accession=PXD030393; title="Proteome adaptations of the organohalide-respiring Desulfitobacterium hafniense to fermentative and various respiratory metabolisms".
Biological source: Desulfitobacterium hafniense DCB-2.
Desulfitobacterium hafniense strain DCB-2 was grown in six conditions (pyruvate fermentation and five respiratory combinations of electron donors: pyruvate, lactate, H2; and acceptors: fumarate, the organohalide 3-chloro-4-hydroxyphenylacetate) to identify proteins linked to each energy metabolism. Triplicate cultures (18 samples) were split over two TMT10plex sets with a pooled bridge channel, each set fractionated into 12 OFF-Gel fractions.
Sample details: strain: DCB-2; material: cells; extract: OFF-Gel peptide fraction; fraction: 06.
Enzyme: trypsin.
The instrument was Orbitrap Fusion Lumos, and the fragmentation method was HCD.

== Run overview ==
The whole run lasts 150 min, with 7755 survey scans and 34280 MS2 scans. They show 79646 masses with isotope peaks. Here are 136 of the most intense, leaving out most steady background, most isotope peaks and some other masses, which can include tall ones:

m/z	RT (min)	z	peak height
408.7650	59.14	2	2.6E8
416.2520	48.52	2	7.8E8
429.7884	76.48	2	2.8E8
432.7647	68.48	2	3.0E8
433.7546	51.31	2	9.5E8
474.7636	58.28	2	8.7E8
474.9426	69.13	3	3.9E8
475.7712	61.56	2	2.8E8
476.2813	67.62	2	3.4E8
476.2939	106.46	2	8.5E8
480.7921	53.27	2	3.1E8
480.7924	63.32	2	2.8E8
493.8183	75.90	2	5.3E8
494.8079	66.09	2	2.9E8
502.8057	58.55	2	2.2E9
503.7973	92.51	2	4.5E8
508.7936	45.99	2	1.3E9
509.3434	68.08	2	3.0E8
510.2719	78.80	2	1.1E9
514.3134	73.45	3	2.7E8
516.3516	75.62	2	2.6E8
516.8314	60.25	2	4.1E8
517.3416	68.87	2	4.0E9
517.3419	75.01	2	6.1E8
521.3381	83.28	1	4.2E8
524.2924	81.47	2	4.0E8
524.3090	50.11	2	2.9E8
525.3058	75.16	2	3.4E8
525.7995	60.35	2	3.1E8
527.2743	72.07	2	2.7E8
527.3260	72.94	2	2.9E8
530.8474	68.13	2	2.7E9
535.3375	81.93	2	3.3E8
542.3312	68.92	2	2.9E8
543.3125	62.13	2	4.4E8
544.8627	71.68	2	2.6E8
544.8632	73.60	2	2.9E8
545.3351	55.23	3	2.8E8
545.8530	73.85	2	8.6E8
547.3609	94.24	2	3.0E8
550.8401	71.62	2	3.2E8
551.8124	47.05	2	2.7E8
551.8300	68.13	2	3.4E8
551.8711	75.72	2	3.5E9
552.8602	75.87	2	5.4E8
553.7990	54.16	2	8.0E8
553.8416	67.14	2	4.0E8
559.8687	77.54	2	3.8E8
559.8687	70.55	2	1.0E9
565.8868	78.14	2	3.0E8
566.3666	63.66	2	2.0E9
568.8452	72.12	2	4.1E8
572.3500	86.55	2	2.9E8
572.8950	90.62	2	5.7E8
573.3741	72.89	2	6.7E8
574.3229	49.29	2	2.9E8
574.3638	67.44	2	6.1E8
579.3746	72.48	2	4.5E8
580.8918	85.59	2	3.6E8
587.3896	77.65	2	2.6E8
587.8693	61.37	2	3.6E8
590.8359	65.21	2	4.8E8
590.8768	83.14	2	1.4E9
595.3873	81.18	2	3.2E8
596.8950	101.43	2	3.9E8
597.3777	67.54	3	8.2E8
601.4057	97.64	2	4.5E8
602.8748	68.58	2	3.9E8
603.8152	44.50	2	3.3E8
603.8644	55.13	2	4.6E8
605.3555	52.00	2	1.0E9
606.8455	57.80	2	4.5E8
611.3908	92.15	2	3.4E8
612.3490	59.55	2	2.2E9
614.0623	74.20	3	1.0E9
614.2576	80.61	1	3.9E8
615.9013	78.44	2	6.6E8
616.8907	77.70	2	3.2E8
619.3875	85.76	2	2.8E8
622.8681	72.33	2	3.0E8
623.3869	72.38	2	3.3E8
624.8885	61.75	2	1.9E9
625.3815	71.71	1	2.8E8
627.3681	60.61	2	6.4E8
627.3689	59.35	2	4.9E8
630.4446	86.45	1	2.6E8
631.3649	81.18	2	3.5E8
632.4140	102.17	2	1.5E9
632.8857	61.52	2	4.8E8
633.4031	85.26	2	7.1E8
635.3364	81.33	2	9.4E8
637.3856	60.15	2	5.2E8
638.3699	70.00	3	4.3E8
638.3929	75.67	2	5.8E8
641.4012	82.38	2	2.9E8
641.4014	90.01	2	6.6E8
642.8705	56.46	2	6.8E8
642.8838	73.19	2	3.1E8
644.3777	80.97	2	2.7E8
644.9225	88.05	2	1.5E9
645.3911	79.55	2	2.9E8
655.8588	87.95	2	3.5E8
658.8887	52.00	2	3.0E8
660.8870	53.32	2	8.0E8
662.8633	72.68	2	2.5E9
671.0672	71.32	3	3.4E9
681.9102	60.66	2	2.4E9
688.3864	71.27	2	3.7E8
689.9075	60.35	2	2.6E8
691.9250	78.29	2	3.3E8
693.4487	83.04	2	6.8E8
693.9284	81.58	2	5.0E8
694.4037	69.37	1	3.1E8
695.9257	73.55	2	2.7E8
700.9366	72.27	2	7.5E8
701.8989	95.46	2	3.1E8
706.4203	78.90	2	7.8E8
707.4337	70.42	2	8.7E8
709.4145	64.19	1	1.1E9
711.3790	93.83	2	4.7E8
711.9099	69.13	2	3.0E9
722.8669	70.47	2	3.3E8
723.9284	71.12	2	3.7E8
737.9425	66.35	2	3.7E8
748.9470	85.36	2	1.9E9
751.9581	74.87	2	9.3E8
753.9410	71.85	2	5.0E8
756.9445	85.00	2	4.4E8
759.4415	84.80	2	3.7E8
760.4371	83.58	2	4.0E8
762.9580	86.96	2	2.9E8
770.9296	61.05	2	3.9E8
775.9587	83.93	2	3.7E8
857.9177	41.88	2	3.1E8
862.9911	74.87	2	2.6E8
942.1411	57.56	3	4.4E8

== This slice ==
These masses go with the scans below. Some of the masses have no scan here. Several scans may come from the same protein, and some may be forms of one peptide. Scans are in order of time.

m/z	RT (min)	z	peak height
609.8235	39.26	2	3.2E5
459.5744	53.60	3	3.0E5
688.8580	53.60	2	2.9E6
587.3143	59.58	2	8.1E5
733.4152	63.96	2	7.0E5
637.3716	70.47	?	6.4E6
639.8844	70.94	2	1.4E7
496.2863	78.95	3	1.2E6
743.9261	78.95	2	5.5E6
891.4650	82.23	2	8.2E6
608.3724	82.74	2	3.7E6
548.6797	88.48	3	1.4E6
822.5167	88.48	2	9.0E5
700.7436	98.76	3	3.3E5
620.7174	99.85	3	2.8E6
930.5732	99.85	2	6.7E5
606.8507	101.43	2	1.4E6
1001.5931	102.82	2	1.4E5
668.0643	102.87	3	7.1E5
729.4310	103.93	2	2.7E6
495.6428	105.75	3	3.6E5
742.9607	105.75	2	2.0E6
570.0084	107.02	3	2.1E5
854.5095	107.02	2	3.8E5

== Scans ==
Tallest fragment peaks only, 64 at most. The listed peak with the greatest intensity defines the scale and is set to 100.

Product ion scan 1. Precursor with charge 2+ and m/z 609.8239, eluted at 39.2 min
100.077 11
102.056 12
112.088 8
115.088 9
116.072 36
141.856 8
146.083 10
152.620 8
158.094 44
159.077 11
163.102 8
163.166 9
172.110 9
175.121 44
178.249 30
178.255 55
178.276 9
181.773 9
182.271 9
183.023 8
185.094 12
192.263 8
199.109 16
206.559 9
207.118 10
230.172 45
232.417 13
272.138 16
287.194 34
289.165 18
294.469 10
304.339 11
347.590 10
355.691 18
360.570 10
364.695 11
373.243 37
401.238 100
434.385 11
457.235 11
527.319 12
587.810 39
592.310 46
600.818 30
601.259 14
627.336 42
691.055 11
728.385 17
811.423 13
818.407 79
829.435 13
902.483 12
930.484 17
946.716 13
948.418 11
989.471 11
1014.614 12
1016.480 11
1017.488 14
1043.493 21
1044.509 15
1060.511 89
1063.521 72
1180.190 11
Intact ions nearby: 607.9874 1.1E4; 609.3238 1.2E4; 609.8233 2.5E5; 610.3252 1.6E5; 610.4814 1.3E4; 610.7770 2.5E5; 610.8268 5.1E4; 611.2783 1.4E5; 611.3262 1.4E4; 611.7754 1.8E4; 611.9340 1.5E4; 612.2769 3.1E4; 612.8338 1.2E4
Assignment: (tmt)-GNPETTTGGR
Reliability: confident, 99%
From: Protein RecA (recA, B8G068)
Assigned peaks:
100.077 11 none
102.056 12 immonium E
112.088 8 immonium R-NH3
115.088 9 none
116.072 36 none
141.856 8 none
146.083 10 none
152.620 8 none
158.094 44 y(1)-NH3
159.077 11 int TG
163.102 8 none
163.166 9 none
172.110 9 none
175.121 44 y(1)
178.249 30 none
178.255 55 none
178.276 9 none
181.773 9 none
182.271 9 none
183.023 8 none
185.094 12 none
192.263 8 none
199.109 16 none
206.559 9 none
207.118 10 none
230.172 45 cleaved tag
232.417 13 none
272.138 16 y(3)-NH3
287.194 34 b(1)
289.165 18 y(3)
294.469 10 none
304.339 11 none
347.590 10 none
355.691 18 none
360.570 10 none
364.695 11 none
373.243 37 a(2)
401.238 100 b(2)
434.385 11 none
457.235 11 none
527.319 12 none
587.810 39 none
592.310 46 y(6)
600.818 30 parent-H2O++
601.259 14 none
627.336 42 b(4)
691.055 11 none
728.385 17 b(5)
811.423 13 b(6)-H2O
818.407 79 y(8)
829.435 13 b(6)
902.483 12 a(7)
930.484 17 b(7)
946.716 13 none
948.418 11 none
989.471 11 none
1014.614 12 none
1016.480 11 none
1017.488 14 none
1043.493 21 none
1044.509 15 none
1060.511 89 none
1063.521 72 none
1180.190 11 none

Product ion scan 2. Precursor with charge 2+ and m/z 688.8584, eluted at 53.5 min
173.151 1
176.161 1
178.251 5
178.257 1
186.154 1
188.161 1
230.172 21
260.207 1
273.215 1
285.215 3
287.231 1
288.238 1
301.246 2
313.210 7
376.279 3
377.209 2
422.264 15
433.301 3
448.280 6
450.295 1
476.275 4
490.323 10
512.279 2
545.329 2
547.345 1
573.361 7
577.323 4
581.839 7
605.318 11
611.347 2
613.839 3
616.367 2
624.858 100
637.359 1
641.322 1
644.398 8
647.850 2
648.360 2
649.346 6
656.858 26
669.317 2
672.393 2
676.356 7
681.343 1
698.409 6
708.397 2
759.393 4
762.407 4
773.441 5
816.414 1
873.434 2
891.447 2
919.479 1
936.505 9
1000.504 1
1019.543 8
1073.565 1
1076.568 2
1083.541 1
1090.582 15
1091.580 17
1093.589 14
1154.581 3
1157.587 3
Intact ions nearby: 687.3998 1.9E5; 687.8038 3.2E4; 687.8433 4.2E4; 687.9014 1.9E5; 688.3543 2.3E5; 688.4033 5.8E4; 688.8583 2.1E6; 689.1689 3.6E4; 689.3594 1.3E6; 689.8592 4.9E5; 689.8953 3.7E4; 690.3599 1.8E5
Assignment: (tmt)-M(ox)YEAM(ox)GGK(tmt)
Reliability: fairly confident, 90%
From: LUD domain-containing protein (Dhaf_3261, B8G1M7)
Assigned peaks:
173.151 1 none
176.161 1 none
178.251 5 none
178.257 1 none
186.154 1 none
188.161 1 none
230.172 21 cleaved tag
260.207 1 none
273.215 1 none
285.215 3 none
287.231 1 none
288.238 1 none
301.246 2 none
313.210 7 none
376.279 3 y(1)
377.209 2 b(1)
422.264 15 none
433.301 3 y(2)
448.280 6 none
450.295 1 none
476.275 4 b(2)-CH4SO
490.323 10 y(3)
512.279 2 a(2)
545.329 2 none
547.345 1 none
573.361 7 y(4)-CH4SO
577.323 4 none
581.839 7 none
605.318 11 b(3)-CH4SO
611.347 2 none
613.839 3 none
616.367 2 none
624.858 100 none
637.359 1 y(4)
641.322 1 a(3)
644.398 8 y(5)-CH4SO
647.850 2 none
648.360 2 none
649.346 6 none
656.858 26 parent-CH4SO++
669.317 2 b(3)
672.393 2 none
676.356 7 b(4)-CH4SO
681.343 1 none
698.409 6 none
708.397 2 y(5)
759.393 4 none
762.407 4 none
773.441 5 y(6)-CH4SO
816.414 1 none
873.434 2 none
891.447 2 none
919.479 1 none
936.505 9 y(7)-CH4SO
1000.504 1 y(7)
1019.543 8 none
1073.565 1 none
1076.568 2 none
1083.541 1 none
1090.582 15 none
1091.580 17 none
1093.589 14 none
1154.581 3 none
1157.587 3 none

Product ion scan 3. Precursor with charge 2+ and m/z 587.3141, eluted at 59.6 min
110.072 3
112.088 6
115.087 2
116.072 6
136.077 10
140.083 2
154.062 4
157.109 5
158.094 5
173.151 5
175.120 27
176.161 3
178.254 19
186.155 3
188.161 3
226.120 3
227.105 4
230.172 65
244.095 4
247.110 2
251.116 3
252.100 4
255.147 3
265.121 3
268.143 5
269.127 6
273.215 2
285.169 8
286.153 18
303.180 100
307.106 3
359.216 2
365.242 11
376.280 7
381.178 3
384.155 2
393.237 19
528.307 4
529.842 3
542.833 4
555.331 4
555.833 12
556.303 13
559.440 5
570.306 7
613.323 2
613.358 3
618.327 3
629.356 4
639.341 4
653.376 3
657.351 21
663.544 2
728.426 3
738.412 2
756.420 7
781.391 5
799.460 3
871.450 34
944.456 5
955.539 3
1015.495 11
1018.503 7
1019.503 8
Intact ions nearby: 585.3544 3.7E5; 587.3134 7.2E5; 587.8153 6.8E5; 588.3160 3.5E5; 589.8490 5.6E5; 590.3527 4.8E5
Assignment: (tmt)-YYTVDQR
Reliability: confident, 98%
From: o-succinylbenzoate synthase (menC, B8FTZ2)
Assigned peaks:
110.072 3 none
112.088 6 immonium R-NH3
115.087 2 none
116.072 6 none
136.077 10 immonium Y
140.083 2 none
154.062 4 none
157.109 5 y(1)-H2O
158.094 5 y(1)-NH3
173.151 5 none
175.120 27 y(1)
176.161 3 none
178.254 19 none
186.155 3 none
188.161 3 none
226.120 3 none
227.105 4 none
230.172 65 cleaved tag
244.095 4 int DQ
247.110 2 int YT-H2O
251.116 3 none
252.100 4 none
255.147 3 none
265.121 3 int YT
268.143 5 none
269.127 6 none
273.215 2 none
285.169 8 y(2)-H2O
286.153 18 y(2)-NH3
303.180 100 y(2)
307.106 3 none
359.216 2 none
365.242 11 a(1)
376.280 7 none
381.178 3 none
384.155 2 none
393.237 19 b(1)
528.307 4 a(2)
529.842 3 none
542.833 4 none
555.331 4 none
555.833 12 none
556.303 13 b(2)
559.440 5 none
570.306 7 none
613.323 2 none
613.358 3 none
618.327 3 y(5)
629.356 4 a(3)
639.341 4 b(3)-H2O
653.376 3 none
657.351 21 b(3)
663.544 2 none
728.426 3 a(4)
738.412 2 b(4)-H2O
756.420 7 b(4)
781.391 5 y(6)
799.460 3 none
871.450 34 b(5)
944.456 5 none
955.539 3 none
1015.495 11 none
1018.503 7 none
1019.503 8 none

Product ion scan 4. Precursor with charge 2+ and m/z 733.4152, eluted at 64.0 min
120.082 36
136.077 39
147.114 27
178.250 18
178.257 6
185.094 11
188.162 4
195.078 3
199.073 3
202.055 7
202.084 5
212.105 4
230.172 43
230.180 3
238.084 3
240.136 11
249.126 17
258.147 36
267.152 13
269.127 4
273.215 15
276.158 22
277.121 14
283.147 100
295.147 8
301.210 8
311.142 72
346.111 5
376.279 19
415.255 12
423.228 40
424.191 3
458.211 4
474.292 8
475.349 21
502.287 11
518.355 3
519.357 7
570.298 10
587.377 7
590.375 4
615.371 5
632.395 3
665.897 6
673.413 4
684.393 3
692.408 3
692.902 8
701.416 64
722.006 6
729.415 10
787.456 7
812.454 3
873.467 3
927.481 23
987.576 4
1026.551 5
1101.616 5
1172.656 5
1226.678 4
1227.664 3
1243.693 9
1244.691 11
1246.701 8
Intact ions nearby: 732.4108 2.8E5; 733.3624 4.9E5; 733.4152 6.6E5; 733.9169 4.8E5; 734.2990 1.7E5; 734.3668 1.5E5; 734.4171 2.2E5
Assignment: (tmt)-ANSLNM(ox)DVK(tmt)
Reliability: fairly confident, 90%
From: CoA-substrate-specific enzyme activase (Dhaf_2933, B8FYN3)
Assigned peaks:
120.082 36 none
136.077 39 none
147.114 27 none
178.250 18 none
178.257 6 none
185.094 11 none
188.162 4 none
195.078 3 none
199.073 3 none
202.055 7 none
202.084 5 none
212.105 4 none
230.172 43 cleaved tag
230.180 3 none
238.084 3 none
240.136 11 none
249.126 17 none
258.147 36 none
267.152 13 none
269.127 4 none
273.215 15 a(1)
276.158 22 none
277.121 14 none
283.147 100 none
295.147 8 none
301.210 8 b(1)
311.142 72 none
346.111 5 none
376.279 19 y(1)
415.255 12 b(2)
423.228 40 none
424.191 3 none
458.211 4 none
474.292 8 a(3)
475.349 21 y(2)
502.287 11 b(3)
518.355 3 none
519.357 7 none
570.298 10 none
587.377 7 a(4)
590.375 4 y(3)
615.371 5 b(4)
632.395 3 none
665.897 6 none
673.413 4 y(4)-CH4SO
684.393 3 none
692.408 3 none
692.902 8 none
701.416 64 parent-CH4SO++
722.006 6 none
729.415 10 b(5)
787.456 7 y(5)-CH4SO
812.454 3 b(6)-CH4SO
873.467 3 none
927.481 23 b(7)-CH4SO
987.576 4 y(7)-CH4SO
1026.551 5 b(8)-CH4SO
1101.616 5 y(8)-CH4SO
1172.656 5 none
1226.678 4 none
1227.664 3 none
1243.693 9 none
1244.691 11 none
1246.701 8 none

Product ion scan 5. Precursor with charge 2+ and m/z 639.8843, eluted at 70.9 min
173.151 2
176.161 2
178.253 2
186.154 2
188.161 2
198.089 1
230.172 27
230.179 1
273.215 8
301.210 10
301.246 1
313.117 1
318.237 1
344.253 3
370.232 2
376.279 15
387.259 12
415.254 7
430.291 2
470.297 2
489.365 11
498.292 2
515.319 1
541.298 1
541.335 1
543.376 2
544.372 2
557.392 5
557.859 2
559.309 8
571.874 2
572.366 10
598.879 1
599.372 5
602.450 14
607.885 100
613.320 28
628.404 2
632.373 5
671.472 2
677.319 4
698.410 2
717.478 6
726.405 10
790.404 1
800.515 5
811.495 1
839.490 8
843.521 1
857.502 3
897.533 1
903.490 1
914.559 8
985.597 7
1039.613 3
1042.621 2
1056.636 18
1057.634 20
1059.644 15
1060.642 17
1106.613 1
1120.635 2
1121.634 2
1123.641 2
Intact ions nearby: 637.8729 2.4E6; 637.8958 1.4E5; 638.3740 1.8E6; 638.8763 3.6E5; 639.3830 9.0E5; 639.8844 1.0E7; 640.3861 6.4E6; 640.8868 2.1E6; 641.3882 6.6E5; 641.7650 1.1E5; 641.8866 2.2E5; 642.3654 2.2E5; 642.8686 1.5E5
Assignment: (tmt)-ANM(ox)DILK(tmt)
Reliability: confident, 99%
From: CoA-substrate-specific enzyme activase (Dhaf_2933, B8FYN3)
Assigned peaks:
173.151 2 none
176.161 2 none
178.253 2 none
186.154 2 none
188.161 2 none
198.089 1 none
230.172 27 cleaved tag
230.179 1 none
273.215 8 a(1)
301.210 10 b(1)
301.246 1 none
313.117 1 none
318.237 1 none
344.253 3 none
370.232 2 none
376.279 15 y(1)
387.259 12 a(2)
415.254 7 b(2)
430.291 2 none
470.297 2 none
489.365 11 y(2)
498.292 2 b(3)-CH4SO
515.319 1 none
541.298 1 none
541.335 1 none
543.376 2 none
544.372 2 none
557.392 5 none
557.859 2 none
559.309 8 none
571.874 2 none
572.366 10 none
598.879 1 none
599.372 5 none
602.450 14 y(3)
607.885 100 parent-CH4SO++
613.320 28 b(4)-CH4SO
628.404 2 none
632.373 5 none
671.472 2 none
677.319 4 b(4)
698.410 2 none
717.478 6 y(4)
726.405 10 b(5)-CH4SO
790.404 1 b(5)
800.515 5 y(5)-CH4SO
811.495 1 none
839.490 8 b(6)-CH4SO
843.521 1 none
857.502 3 none
897.533 1 none
903.490 1 b(6)
914.559 8 y(6)-CH4SO
985.597 7 none
1039.613 3 none
1042.621 2 none
1056.636 18 none
1057.634 20 none
1059.644 15 none
1060.642 17 none
1106.613 1 none
1120.635 2 none
1121.634 2 none
1123.641 2 none

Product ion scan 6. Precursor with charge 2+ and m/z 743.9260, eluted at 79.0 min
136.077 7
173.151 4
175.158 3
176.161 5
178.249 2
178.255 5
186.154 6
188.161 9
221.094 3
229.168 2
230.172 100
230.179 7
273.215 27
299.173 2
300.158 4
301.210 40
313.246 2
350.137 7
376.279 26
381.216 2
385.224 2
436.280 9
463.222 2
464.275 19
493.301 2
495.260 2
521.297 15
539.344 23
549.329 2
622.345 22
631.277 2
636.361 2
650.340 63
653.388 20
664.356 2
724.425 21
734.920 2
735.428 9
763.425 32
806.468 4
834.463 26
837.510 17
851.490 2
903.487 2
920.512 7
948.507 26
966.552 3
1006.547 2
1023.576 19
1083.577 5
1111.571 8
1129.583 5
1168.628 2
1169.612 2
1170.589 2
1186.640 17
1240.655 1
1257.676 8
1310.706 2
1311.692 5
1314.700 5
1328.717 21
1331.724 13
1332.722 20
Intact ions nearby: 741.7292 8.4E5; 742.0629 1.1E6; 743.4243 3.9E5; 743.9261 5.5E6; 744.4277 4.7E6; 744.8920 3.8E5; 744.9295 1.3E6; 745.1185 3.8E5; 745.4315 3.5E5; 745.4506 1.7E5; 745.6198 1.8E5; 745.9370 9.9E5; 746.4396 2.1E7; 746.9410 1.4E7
Assignment: (tmt)-AYGELANYK(tmt)
Reliability: confident, 99%
From: CoA-substrate-specific enzyme activase (Dhaf_2933, B8FYN3)
Assigned peaks:
136.077 7 immonium Y
173.151 4 none
175.158 3 none
176.161 5 none
178.249 2 none
178.255 5 none
186.154 6 none
188.161 9 none
221.094 3 int YG
229.168 2 none
230.172 100 cleaved tag
230.179 7 none
273.215 27 a(1)
299.173 2 int LAN
300.158 4 int GEL
301.210 40 b(1)
313.246 2 none
350.137 7 int YGE
376.279 26 y(1)
381.216 2 none
385.224 2 none
436.280 9 a(2)
463.222 2 int YGEL
464.275 19 b(2)
493.301 2 a(3)
495.260 2 none
521.297 15 b(3)
539.344 23 y(2)
549.329 2 none
622.345 22 a(4)
631.277 2 none
636.361 2 y(3)-NH3
650.340 63 b(4)
653.388 20 y(3)
664.356 2 none
724.425 21 y(4)
734.920 2 parent-H2O++
735.428 9 a(5)
763.425 32 b(5)
806.468 4 a(6)
834.463 26 b(6)
837.510 17 y(5)
851.490 2 none
903.487 2 none
920.512 7 a(7)
948.507 26 b(7)
966.552 3 y(6)
1006.547 2 y(7)-NH3
1023.576 19 y(7)
1083.577 5 a(8)
1111.571 8 b(8)
1129.583 5 none
1168.628 2 y(8)-H2O
1169.612 2 y(8)-NH3
1170.589 2 none
1186.640 17 y(8)
1240.655 1 none
1257.676 8 none
1310.706 2 none
1311.692 5 none
1314.700 5 none
1328.717 21 none
1331.724 13 none
1332.722 20 none

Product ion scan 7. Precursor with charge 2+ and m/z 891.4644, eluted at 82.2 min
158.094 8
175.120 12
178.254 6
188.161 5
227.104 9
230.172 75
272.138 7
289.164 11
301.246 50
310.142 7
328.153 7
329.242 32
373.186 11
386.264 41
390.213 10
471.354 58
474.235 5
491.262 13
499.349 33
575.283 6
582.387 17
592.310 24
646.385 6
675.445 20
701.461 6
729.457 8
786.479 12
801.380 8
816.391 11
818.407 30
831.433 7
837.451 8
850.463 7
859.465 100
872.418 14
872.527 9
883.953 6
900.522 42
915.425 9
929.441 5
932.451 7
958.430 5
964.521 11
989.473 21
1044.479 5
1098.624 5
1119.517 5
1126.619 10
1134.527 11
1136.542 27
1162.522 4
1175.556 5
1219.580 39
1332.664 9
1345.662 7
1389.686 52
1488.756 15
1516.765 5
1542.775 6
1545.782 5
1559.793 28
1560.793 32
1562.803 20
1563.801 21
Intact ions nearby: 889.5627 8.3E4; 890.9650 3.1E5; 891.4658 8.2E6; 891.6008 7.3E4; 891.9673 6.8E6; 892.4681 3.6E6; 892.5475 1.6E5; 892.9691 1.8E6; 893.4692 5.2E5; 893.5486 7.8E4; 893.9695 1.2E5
Against scan 1, the neutral mass is about 563.28 Da heavier. Shared peaks include that scan's y(1), y(3), y(6) and y(8). Moved by the same mass: that scan's b(2) to 964.521 (b(7) here).
Assignment: (tmt)-VGIM(ox)FGNPETTTGGR
Reliability: confident, 99%
From: Protein RecA (recA, B8G068)
Assigned peaks:
158.094 8 y(1)-NH3
175.120 12 y(1)
178.254 6 none
188.161 5 none
227.104 9 int PE
230.172 75 cleaved tag
272.138 7 y(3)-NH3
289.164 11 y(3)
301.246 50 a(1)
310.142 7 int PET-H2O
328.153 7 int PET
329.242 32 b(1)
373.186 11 y(4)-NH3
386.264 41 b(2)
390.213 10 y(4)
471.354 58 a(3)
474.235 5 y(5)-NH3
491.262 13 y(5)
499.349 33 b(3)
575.283 6 y(6)-NH3
582.387 17 b(4)-CH4SO
592.310 24 y(6)
646.385 6 b(4)
675.445 20 none
701.461 6 none
729.457 8 b(5)-CH4SO
786.479 12 b(6)-CH4SO
801.380 8 y(8)-NH3
816.391 11 none
818.407 30 y(8)
831.433 7 none
837.451 8 none
850.463 7 none
859.465 100 parent-CH4SO++
872.418 14 none
872.527 9 none
883.953 6 none
900.522 42 b(7)-CH4SO
915.425 9 y(9)-NH3
929.441 5 none
932.451 7 y(9)
958.430 5 none
964.521 11 b(7)
989.473 21 y(10)
1044.479 5 none
1098.624 5 none
1119.517 5 y(11)-NH3
1126.619 10 b(9)-CH4SO
1134.527 11 none
1136.542 27 y(11)
1162.522 4 none
1175.556 5 none
1219.580 39 y(12)-CH4SO
1332.664 9 y(13)-CH4SO
1345.662 7 none
1389.686 52 y(14)-CH4SO
1488.756 15 none
1516.765 5 none
1542.775 6 none
1545.782 5 none
1559.793 28 none
1560.793 32 none
1562.803 20 none
1563.801 21 none

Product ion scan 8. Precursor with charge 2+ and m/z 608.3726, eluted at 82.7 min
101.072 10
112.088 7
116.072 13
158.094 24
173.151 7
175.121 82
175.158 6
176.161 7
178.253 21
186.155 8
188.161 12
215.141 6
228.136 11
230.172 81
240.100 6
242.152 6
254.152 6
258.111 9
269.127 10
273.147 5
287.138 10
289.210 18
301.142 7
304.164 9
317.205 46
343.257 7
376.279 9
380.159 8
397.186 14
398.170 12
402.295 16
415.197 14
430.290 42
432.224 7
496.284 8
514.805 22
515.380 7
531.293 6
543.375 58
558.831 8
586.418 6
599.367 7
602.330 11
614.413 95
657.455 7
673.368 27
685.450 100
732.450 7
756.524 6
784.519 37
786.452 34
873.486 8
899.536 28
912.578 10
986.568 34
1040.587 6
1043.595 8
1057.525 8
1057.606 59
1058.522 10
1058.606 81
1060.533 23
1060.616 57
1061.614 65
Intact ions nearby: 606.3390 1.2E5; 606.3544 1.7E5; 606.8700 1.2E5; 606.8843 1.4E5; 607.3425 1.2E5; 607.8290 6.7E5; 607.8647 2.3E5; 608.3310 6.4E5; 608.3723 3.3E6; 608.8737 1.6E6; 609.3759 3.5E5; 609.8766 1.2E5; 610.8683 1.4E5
Assignment: (tmt)-SLLAAVQER
Reliability: confident, 99%
From: CoA-substrate-specific enzyme activase (Dhaf_2933, B8FYN3)
Assigned peaks:
101.072 10 immonium Q
112.088 7 immonium R-NH3
116.072 13 none
158.094 24 y(1)-NH3
173.151 7 none
175.121 82 y(1)
175.158 6 none
176.161 7 none
178.253 21 none
186.155 8 none
188.161 12 none
215.141 6 none
228.136 11 int VQ
230.172 81 cleaved tag
240.100 6 int QE-H2O
242.152 6 int AAV
254.152 6 none
258.111 9 int QE
269.127 10 none
273.147 5 none
287.138 10 y(2)-NH3
289.210 18 a(1)
301.142 7 none
304.164 9 y(2)
317.205 46 b(1)
343.257 7 none
376.279 9 none
380.159 8 none
397.186 14 none
398.170 12 none
402.295 16 a(2)
415.197 14 y(3)-NH3
430.290 42 b(2)
432.224 7 y(3)
496.284 8 none
514.805 22 none
515.380 7 a(3)
531.293 6 y(4)
543.375 58 b(3)
558.831 8 none
586.418 6 a(4)
599.367 7 parent-H2O++
602.330 11 y(5)
614.413 95 b(4)
657.455 7 a(5)
673.368 27 y(6)
685.450 100 b(5)
732.450 7 none
756.524 6 a(6)
784.519 37 b(6)
786.452 34 y(7)
873.486 8 none
899.536 28 y(8)
912.578 10 b(7)
986.568 34 none
1040.587 6 none
1043.595 8 none
1057.525 8 none
1057.606 59 none
1058.522 10 none
1058.606 81 none
1060.533 23 none
1060.616 57 none
1061.614 65 none

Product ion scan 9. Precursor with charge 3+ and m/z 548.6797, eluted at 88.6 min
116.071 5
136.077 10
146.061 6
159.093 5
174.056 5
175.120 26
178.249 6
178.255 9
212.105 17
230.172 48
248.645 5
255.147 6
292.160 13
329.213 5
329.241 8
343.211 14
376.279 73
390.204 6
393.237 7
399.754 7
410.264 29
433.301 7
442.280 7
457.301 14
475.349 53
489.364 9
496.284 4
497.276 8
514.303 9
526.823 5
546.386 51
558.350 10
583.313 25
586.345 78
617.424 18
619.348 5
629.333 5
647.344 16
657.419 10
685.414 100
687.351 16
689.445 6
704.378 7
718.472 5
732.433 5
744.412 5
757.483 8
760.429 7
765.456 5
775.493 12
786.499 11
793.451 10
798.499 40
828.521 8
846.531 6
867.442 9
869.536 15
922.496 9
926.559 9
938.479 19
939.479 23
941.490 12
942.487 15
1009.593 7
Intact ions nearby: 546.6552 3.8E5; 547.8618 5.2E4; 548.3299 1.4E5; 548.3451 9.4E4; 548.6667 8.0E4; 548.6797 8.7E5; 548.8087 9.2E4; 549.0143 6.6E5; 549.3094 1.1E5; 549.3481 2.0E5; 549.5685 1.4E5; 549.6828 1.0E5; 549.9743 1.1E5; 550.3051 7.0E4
Assignment: (tmt)-VQEVIAGTAAVK(tmt)
Reliability: confident, 99%
From: CoA-substrate-specific enzyme activase (Dhaf_2933, B8FYN3)
Assigned peaks:
116.071 5 none
136.077 10 none
146.061 6 none
159.093 5 none
174.056 5 none
175.120 26 none
178.249 6 none
178.255 9 none
212.105 17 none
230.172 48 cleaved tag
248.645 5 none
255.147 6 none
292.160 13 none
329.213 5 none
329.241 8 b(1)
343.211 14 none
376.279 73 y(1)
390.204 6 none
393.237 7 none
399.754 7 none
410.264 29 none
433.301 7 none
442.280 7 none
457.301 14 b(2)
475.349 53 y(2)
489.364 9 none
496.284 4 none
497.276 8 none
514.303 9 none
526.823 5 none
546.386 51 y(3)
558.350 10 a(3)
583.313 25 none
586.345 78 b(3)
617.424 18 y(4)
619.348 5 none
629.333 5 none
647.344 16 none
657.419 10 a(4)
685.414 100 b(4)
687.351 16 none
689.445 6 none
704.378 7 none
718.472 5 y(5)
732.433 5 none
744.412 5 none
757.483 8 y(6)-H2O
760.429 7 none
765.456 5 none
775.493 12 y(6)
786.499 11 none
793.451 10 none
798.499 40 b(5)
828.521 8 y(7)-H2O
846.531 6 y(7)
867.442 9 none
869.536 15 b(6)
922.496 9 none
926.559 9 b(7)
938.479 19 none
939.479 23 none
941.490 12 none
942.487 15 none
1009.593 7 b(8)-H2O

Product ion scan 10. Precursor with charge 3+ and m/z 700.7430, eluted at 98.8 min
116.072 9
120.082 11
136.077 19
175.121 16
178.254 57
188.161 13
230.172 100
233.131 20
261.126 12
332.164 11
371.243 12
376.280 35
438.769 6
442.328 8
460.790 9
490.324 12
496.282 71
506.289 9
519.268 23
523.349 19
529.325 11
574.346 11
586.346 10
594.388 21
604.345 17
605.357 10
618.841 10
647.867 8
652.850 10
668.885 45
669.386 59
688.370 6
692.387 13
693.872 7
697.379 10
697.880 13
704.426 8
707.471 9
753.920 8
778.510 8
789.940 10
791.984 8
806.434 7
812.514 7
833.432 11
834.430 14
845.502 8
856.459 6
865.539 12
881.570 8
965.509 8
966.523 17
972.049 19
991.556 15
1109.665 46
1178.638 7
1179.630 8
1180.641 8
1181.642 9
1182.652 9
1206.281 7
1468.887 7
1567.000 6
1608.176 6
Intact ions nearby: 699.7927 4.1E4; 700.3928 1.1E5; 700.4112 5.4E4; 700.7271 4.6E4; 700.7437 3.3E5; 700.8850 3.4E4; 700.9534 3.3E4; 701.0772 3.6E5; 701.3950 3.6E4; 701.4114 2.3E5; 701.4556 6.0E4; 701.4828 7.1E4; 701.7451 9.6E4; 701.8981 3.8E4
Assignment: no peptide assigned

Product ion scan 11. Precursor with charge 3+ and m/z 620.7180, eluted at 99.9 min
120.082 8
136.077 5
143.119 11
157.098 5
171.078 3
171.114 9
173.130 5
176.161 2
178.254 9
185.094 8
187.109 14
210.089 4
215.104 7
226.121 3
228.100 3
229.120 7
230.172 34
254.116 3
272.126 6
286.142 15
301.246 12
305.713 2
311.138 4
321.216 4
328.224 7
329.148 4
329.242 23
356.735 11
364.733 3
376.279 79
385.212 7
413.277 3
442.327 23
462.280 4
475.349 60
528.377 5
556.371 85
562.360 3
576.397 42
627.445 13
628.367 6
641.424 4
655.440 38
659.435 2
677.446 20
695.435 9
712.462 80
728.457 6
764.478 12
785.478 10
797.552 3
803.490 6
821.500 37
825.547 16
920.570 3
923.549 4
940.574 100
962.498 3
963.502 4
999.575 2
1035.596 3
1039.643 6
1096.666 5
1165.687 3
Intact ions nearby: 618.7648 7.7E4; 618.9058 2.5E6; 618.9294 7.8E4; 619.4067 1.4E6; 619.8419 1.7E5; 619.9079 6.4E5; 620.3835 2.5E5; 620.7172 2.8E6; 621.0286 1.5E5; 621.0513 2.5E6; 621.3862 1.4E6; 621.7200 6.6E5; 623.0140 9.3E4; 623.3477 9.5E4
Assignment: (tmt)-VLNVGLDVGSTTVK(tmt)
Reliability: confident, 99%
From: CoA-substrate-specific enzyme activase (Dhaf_2933, B8FYN3)
Assigned peaks:
120.082 8 none
136.077 5 none
143.119 11 int GL-CO
157.098 5 int VG
171.078 3 none
171.114 9 int GL
173.130 5 none
176.161 2 none
178.254 9 none
185.094 8 none
187.109 14 int DV-CO
210.089 4 none
215.104 7 int DV
226.121 3 none
228.100 3 none
229.120 7 int LD
230.172 34 cleaved tag
254.116 3 none
272.126 6 int DVG
286.142 15 int GLD
301.246 12 a(1)
305.713 2 none
311.138 4 none
321.216 4 none
328.224 7 none
329.148 4 none
329.242 23 b(1)
356.735 11 none
364.733 3 none
376.279 79 y(1)
385.212 7 int VGLD
413.277 3 none
442.327 23 b(2)
462.280 4 none
475.349 60 y(2)
528.377 5 a(3)
556.371 85 b(3)
562.360 3 none
576.397 42 y(3)
627.445 13 a(4)
628.367 6 none
641.424 4 none
655.440 38 b(4)
659.435 2 y(4)-H2O
677.446 20 y(4)
695.435 9 b(5)-NH3
712.462 80 b(5)
728.457 6 none
764.478 12 y(5)
785.478 10 none
797.552 3 a(6)
803.490 6 y(6)-H2O
821.500 37 y(6)
825.547 16 b(6)
920.570 3 y(7)
923.549 4 b(7)-NH3
940.574 100 b(7)
962.498 3 none
963.502 4 none
999.575 2 none
1035.596 3 y(8)
1039.643 6 b(8)
1096.666 5 b(9)
1165.687 3 b(10)-H2O

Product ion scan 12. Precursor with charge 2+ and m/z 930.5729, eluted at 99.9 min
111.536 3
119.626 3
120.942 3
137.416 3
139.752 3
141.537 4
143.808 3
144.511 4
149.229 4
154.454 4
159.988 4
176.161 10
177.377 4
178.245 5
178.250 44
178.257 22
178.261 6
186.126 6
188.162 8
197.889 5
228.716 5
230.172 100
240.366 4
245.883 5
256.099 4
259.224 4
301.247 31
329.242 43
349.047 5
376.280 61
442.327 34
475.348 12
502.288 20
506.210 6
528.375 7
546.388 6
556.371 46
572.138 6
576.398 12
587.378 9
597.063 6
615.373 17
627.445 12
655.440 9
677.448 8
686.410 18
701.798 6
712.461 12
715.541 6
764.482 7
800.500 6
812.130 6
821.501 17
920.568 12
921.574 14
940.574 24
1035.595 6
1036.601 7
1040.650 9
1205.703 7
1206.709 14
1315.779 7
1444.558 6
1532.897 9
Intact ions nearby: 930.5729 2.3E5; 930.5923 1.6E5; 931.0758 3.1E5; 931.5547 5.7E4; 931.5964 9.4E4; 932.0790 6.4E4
The same neutral mass as scan 11, in a different charge state and at about the same time. The peaks in common include that scan's y(1), y(2), y(3), y(4), y(5), y(6), y(7) and y(8).
Assignment: (tmt)-VLNVGLDVGSTTVK(tmt)
Reliability: confident, 99%
From: CoA-substrate-specific enzyme activase (Dhaf_2933, B8FYN3)
Assigned peaks:
111.536 3 none
119.626 3 none
120.942 3 none
137.416 3 none
139.752 3 none
141.537 4 none
143.808 3 none
144.511 4 none
149.229 4 none
154.454 4 none
159.988 4 none
176.161 10 none
177.377 4 none
178.245 5 none
178.250 44 none
178.257 22 none
178.261 6 none
186.126 6 none
188.162 8 none
197.889 5 none
228.716 5 none
230.172 100 cleaved tag
240.366 4 none
245.883 5 none
256.099 4 none
259.224 4 none
301.247 31 a(1)
329.242 43 b(1)
349.047 5 none
376.280 61 y(1)
442.327 34 b(2)
475.348 12 y(2)
502.288 20 none
506.210 6 none
528.375 7 a(3)
546.388 6 none
556.371 46 b(3)
572.138 6 none
576.398 12 y(3)
587.378 9 none
597.063 6 none
615.373 17 none
627.445 12 a(4)
655.440 9 b(4)
677.448 8 y(4)
686.410 18 none
701.798 6 none
712.461 12 b(5)
715.541 6 none
764.482 7 y(5)
800.500 6 none
812.130 6 none
821.501 17 y(6)
920.568 12 y(7)
921.574 14 parent-H2O++
940.574 24 b(7)
1035.595 6 y(8)
1036.601 7 y(8) 13C
1040.650 9 none
1205.703 7 y(10)
1206.709 14 none
1315.779 7 none
1444.558 6 none
1532.897 9 none

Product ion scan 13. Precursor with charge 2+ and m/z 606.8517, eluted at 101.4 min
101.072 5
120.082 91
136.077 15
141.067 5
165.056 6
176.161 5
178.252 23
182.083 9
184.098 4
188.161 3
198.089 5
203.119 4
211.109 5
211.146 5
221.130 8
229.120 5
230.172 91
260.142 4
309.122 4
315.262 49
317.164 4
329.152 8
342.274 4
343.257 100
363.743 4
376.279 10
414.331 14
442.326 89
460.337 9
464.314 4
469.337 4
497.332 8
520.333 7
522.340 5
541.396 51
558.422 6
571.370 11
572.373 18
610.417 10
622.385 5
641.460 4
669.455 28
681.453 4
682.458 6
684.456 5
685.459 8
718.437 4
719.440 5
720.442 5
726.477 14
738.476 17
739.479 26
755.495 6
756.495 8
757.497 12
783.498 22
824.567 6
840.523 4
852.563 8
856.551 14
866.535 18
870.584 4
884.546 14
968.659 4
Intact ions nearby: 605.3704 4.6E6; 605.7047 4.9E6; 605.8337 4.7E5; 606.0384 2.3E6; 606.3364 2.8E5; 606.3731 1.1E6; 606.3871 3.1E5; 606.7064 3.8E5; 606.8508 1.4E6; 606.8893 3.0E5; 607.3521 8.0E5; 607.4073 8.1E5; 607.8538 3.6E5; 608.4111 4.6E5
Assignment: (tmt)-IVVQGGTFY
Reliability: confident, 99%
From: CoA-substrate-specific enzyme activase (Dhaf_2933, B8FYN3)
Assigned peaks:
101.072 5 immonium Q
120.082 91 immonium F
136.077 15 immonium Y
141.067 5 none
165.056 6 none
176.161 5 none
178.252 23 none
182.083 9 y(1)
184.098 4 none
188.161 3 none
198.089 5 none
203.119 4 none
211.109 5 none
211.146 5 none
221.130 8 none
229.120 5 none
230.172 91 cleaved tag
260.142 4 none
309.122 4 none
315.262 49 a(1)
317.164 4 none
329.152 8 y(2)
342.274 4 none
343.257 100 b(1)
363.743 4 none
376.279 10 none
414.331 14 a(2)
442.326 89 b(2)
460.337 9 none
464.314 4 none
469.337 4 none
497.332 8 none
520.333 7 none
522.340 5 none
541.396 51 b(3)
558.422 6 none
571.370 11 none
572.373 18 none
610.417 10 none
622.385 5 none
641.460 4 a(4)
669.455 28 b(4)
681.453 4 none
682.458 6 none
684.456 5 none
685.459 8 none
718.437 4 none
719.440 5 none
720.442 5 none
726.477 14 b(5)
738.476 17 none
739.479 26 none
755.495 6 none
756.495 8 none
757.497 12 none
783.498 22 b(6)
824.567 6 none
840.523 4 none
852.563 8 none
856.551 14 a(7)
866.535 18 b(7)-H2O
870.584 4 none
884.546 14 b(7)
968.659 4 none

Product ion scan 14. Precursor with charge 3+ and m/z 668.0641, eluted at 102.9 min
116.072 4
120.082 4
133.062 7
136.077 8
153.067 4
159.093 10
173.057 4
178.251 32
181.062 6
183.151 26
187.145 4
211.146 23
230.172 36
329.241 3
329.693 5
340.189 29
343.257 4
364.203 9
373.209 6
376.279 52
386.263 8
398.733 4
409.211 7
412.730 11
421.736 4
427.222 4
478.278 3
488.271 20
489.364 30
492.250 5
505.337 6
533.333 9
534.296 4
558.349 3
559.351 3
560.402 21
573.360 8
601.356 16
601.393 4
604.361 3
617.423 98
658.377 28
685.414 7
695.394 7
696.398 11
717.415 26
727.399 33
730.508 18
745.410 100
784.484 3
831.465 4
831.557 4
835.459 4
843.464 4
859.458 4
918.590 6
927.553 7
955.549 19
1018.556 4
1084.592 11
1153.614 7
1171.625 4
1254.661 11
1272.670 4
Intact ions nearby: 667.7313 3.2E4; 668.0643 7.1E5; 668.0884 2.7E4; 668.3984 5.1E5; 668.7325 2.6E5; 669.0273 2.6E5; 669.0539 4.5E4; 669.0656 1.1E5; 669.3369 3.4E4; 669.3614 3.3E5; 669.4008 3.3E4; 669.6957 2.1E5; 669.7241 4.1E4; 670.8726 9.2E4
Assignment: (tmt)-GSNLGSPLESTIGALK(tmt)
Reliability: confident, 99%
From: CoA-substrate-specific enzyme activase (Dhaf_2933, B8FYN3)
Assigned peaks:
116.072 4 none
120.082 4 none
133.062 7 none
136.077 8 none
153.067 4 none
159.093 10 none
173.057 4 none
178.251 32 none
181.062 6 none
183.151 26 int PL-CO
187.145 4 none
211.146 23 int PL
230.172 36 cleaved tag
329.241 3 none
329.693 5 none
340.189 29 int PLE
343.257 4 none
364.203 9 none
373.209 6 none
376.279 52 y(1)
386.263 8 none
398.733 4 none
409.211 7 none
412.730 11 none
421.736 4 none
427.222 4 int SPLE
478.278 3 none
488.271 20 b(3)
489.364 30 y(2)
492.250 5 none
505.337 6 none
533.333 9 none
534.296 4 none
558.349 3 none
559.351 3 none
560.402 21 y(3)
573.360 8 a(4)
601.356 16 b(4)
601.393 4 none
604.361 3 none
617.423 98 y(4)
658.377 28 b(5)
685.414 7 none
695.394 7 none
696.398 11 none
717.415 26 a(6)
727.399 33 b(6)-H2O
730.508 18 y(5)
745.410 100 b(6)
784.484 3 none
831.465 4 none
831.557 4 y(6)
835.459 4 none
843.464 4 none
859.458 4 none
918.590 6 y(7)
927.553 7 a(8)
955.549 19 b(8)
1018.556 4 none
1084.592 11 b(9)
1153.614 7 b(10)-H2O
1171.625 4 b(10)
1254.661 11 b(11)-H2O
1272.670 4 b(11)

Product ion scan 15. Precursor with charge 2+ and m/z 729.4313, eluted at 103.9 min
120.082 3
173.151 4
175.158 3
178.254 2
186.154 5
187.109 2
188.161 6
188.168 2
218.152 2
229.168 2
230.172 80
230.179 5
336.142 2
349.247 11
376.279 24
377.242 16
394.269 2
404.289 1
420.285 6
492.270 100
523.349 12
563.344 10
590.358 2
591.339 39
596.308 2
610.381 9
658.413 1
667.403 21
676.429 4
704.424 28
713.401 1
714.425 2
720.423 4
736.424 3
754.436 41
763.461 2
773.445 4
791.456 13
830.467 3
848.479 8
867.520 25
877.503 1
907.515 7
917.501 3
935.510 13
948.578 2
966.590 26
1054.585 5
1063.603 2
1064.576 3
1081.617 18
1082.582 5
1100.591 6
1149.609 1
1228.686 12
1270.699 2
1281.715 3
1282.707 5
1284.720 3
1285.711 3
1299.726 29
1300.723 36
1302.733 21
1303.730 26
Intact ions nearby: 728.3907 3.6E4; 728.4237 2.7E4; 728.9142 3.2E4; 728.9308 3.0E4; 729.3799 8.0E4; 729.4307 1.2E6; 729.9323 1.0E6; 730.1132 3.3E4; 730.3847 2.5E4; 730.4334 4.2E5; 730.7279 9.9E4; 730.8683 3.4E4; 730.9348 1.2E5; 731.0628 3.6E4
Assignment: (tmt)-FDVLSGSFK(tmt)
Reliability: confident, 99%
From: CoA-substrate-specific enzyme activase (Dhaf_2933, B8FYN3)
Assigned peaks:
120.082 3 immonium F
173.151 4 none
175.158 3 none
178.254 2 none
186.154 5 none
187.109 2 none
188.161 6 none
188.168 2 none
218.152 2 none
229.168 2 none
230.172 80 cleaved tag
230.179 5 none
336.142 2 none
349.247 11 a(1)
376.279 24 y(1)
377.242 16 b(1)
394.269 2 none
404.289 1 none
420.285 6 none
492.270 100 b(2)
523.349 12 y(2)
563.344 10 a(3)
590.358 2 none
591.339 39 b(3)
596.308 2 none
610.381 9 y(3)
658.413 1 none
667.403 21 y(4)
676.429 4 a(4)
704.424 28 b(4)
713.401 1 none
714.425 2 none
720.423 4 parent-H2O++
736.424 3 y(5)-H2O
754.436 41 y(5)
763.461 2 a(5)
773.445 4 b(5)-H2O
791.456 13 b(5)
830.467 3 b(6)-H2O
848.479 8 b(6)
867.520 25 y(6)
877.503 1 none
907.515 7 a(7)
917.501 3 b(7)-H2O
935.510 13 b(7)
948.578 2 y(7)-H2O
966.590 26 y(7)
1054.585 5 a(8)
1063.603 2 y(8)-H2O
1064.576 3 b(8)-H2O
1081.617 18 y(8)
1082.582 5 b(8)
1100.591 6 none
1149.609 1 none
1228.686 12 none
1270.699 2 none
1281.715 3 none
1282.707 5 none
1284.720 3 none
1285.711 3 none
1299.726 29 none
1300.723 36 none
1302.733 21 none
1303.730 26 none

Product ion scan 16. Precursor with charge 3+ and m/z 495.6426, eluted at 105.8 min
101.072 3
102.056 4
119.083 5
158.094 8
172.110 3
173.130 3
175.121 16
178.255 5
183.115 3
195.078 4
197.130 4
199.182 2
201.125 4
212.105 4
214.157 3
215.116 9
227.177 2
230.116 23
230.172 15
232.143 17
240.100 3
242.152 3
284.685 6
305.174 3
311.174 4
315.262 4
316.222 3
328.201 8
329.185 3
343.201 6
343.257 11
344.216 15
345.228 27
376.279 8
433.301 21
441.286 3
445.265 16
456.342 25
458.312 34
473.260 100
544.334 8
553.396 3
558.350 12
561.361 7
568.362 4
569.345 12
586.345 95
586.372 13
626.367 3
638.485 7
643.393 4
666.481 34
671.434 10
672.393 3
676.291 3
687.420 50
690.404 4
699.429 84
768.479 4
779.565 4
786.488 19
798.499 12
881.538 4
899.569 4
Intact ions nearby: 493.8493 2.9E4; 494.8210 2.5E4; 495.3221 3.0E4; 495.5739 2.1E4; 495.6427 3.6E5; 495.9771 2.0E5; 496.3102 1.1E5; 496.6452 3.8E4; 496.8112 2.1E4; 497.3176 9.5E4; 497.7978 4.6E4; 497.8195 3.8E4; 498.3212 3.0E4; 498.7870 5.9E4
Assignment: (tmt)-NELLVTQILGR
Reliability: confident, 99%
From: Radical SAM domain protein (Dhaf_4173, B8FTT9)
Assigned peaks:
101.072 3 immonium Q
102.056 4 immonium E
119.083 5 none
158.094 8 y(1)-NH3
172.110 3 none
173.130 3 int VT-CO
175.121 16 y(1)
178.255 5 none
183.115 3 int VT-H2O
195.078 4 none
197.130 4 none
199.182 2 int LL-CO
201.125 4 int VT
212.105 4 int TQ-H2O
214.157 3 int QI-CO
215.116 9 y(2)-NH3
227.177 2 int LL
230.116 23 int TQ
230.172 15 cleaved tag
232.143 17 y(2)
240.100 3 none
242.152 3 int QI
284.685 6 none
305.174 3 none
311.174 4 int VTQ-H2O
315.262 4 none
316.222 3 a(1)
328.201 8 y(3)-NH3
329.185 3 int VTQ
343.201 6 int TQI
343.257 11 none
344.216 15 b(1)
345.228 27 y(3)
376.279 8 none
433.301 21 none
441.286 3 y(4)-NH3
445.265 16 a(2)
456.342 25 none
458.312 34 y(4)
473.260 100 b(2)
544.334 8 none
553.396 3 none
558.350 12 a(3)
561.361 7 none
568.362 4 none
569.345 12 y(5)-NH3
586.345 95 b(3)
586.372 13 y(5)
626.367 3 none
638.485 7 none
643.393 4 none
666.481 34 none
671.434 10 a(4)
672.393 3 none
676.291 3 none
687.420 50 y(6)
690.404 4 none
699.429 84 b(4)
768.479 4 y(7)-H2O
779.565 4 none
786.488 19 y(7)
798.499 12 b(5)
881.538 4 b(6)-H2O
899.569 4 y(8)

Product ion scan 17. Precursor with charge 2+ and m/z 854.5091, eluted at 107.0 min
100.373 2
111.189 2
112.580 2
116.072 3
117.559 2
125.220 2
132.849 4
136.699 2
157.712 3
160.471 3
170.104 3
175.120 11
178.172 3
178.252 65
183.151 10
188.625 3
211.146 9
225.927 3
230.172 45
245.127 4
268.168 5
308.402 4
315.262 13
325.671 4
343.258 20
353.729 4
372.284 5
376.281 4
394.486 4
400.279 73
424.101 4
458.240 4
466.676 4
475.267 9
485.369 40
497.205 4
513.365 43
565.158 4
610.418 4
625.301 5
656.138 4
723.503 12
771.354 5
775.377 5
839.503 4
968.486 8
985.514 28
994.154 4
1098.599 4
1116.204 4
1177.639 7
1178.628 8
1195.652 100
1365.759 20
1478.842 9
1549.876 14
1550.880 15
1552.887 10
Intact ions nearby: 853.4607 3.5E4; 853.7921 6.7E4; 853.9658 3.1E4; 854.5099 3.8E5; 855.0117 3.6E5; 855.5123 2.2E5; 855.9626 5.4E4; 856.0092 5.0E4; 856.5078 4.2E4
Assignment: (tmt)-LGIPLPLGNENVSR
Reliability: confident, 99%
From: Uncharacterized protein (Dhaf_4814, B8FZ57)
Assigned peaks:
100.373 2 none
111.189 2 none
112.580 2 none
116.072 3 none
117.559 2 none
125.220 2 none
132.849 4 none
136.699 2 none
157.712 3 none
160.471 3 none
170.104 3 none
175.120 11 y(1)
178.172 3 none
178.252 65 none
183.151 10 int IP-CO
188.625 3 none
211.146 9 int IP
225.927 3 none
230.172 45 cleaved tag
245.127 4 y(2)-NH3
268.168 5 int GIP
308.402 4 none
315.262 13 a(1)
325.671 4 none
343.258 20 b(1)
353.729 4 none
372.284 5 a(2)
376.281 4 none
394.486 4 none
400.279 73 b(2)
424.101 4 none
458.240 4 y(4)-NH3
466.676 4 none
475.267 9 y(4)
485.369 40 a(3)
497.205 4 none
513.365 43 b(3)
565.158 4 none
610.418 4 b(4)
625.301 5 int PLGNEN
656.138 4 none
723.503 12 b(5)
771.354 5 none
775.377 5 y(7)
839.503 4 none
968.486 8 y(9)-NH3
985.514 28 y(9)
994.154 4 none
1098.599 4 y(10)
1116.204 4 none
1177.639 7 y(11)-H2O
1178.628 8 y(11)-NH3
1195.652 100 y(11)
1365.759 20 y(13)
1478.842 9 none
1549.876 14 none
1550.880 15 none
1552.887 10 none

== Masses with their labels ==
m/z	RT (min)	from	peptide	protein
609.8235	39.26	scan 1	(tmt)-GNPETTTGGR	recA
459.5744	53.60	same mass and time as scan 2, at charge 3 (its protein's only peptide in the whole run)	(tmt)-M(ox)YEAM(ox)GGK(tmt)	LUD domain-containing protein (B8G1M7) (rests on one peptide)
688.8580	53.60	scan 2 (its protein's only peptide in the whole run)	(tmt)-M(ox)YEAM(ox)GGK(tmt)	LUD domain-containing protein (B8G1M7) (rests on one peptide)
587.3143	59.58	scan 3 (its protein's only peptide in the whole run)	(tmt)-YYTVDQR	menC (rests on one peptide)
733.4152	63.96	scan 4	(tmt)-ANSLNM(ox)DVK(tmt)	CoA-substrate-specific enzyme activase (B8FYN3)
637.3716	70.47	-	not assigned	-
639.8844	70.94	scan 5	(tmt)-ANM(ox)DILK(tmt)	CoA-substrate-specific enzyme activase (B8FYN3)
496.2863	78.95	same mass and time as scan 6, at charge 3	(tmt)-AYGELANYK(tmt)	CoA-substrate-specific enzyme activase (B8FYN3)
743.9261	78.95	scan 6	(tmt)-AYGELANYK(tmt)	CoA-substrate-specific enzyme activase (B8FYN3)
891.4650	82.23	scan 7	(tmt)-VGIM(ox)FGNPETTTGGR	recA
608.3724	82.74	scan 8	(tmt)-SLLAAVQER	CoA-substrate-specific enzyme activase (B8FYN3)
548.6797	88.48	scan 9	(tmt)-VQEVIAGTAAVK(tmt)	CoA-substrate-specific enzyme activase (B8FYN3)
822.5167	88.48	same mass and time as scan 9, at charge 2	(tmt)-VQEVIAGTAAVK(tmt)	CoA-substrate-specific enzyme activase (B8FYN3)
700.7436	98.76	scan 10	not assigned	-
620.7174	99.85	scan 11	(tmt)-VLNVGLDVGSTTVK(tmt)	CoA-substrate-specific enzyme activase (B8FYN3)
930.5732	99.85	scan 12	(tmt)-VLNVGLDVGSTTVK(tmt)	CoA-substrate-specific enzyme activase (B8FYN3)
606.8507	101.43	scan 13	(tmt)-IVVQGGTFY	CoA-substrate-specific enzyme activase (B8FYN3)
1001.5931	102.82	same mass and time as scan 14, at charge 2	(tmt)-GSNLGSPLESTIGALK(tmt)	CoA-substrate-specific enzyme activase (B8FYN3)
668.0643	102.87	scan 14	(tmt)-GSNLGSPLESTIGALK(tmt)	CoA-substrate-specific enzyme activase (B8FYN3)
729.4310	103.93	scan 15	(tmt)-FDVLSGSFK(tmt)	CoA-substrate-specific enzyme activase (B8FYN3)
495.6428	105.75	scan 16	(tmt)-NELLVTQILGR	Radical SAM domain protein (B8FTT9)
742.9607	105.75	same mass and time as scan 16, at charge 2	(tmt)-NELLVTQILGR	Radical SAM domain protein (B8FTT9)
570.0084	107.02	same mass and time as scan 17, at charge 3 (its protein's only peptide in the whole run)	(tmt)-LGIPLPLGNENVSR	Uncharacterized protein (B8FZ57) (rests on one peptide)
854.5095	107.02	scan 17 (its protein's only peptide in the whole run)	(tmt)-LGIPLPLGNENVSR	Uncharacterized protein (B8FZ57) (rests on one peptide)

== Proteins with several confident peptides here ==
- Scans 1 and 7: 2 peptides of Protein RecA (recA, B8G068). These scans cover residues 200-214 of its 346 residues.
- Scans 4, 5, 6, 8, 9, 11, 12, 13, 14 and 15: 9 peptides of CoA-substrate-specific enzyme activase (Dhaf_2933, B8FYN3). These scans cover residues 4-17, 80-91, 348-363, 457-465, 534-542, 776-782, 827-835, 977-985 and 1267-1275 of its 1415 residues.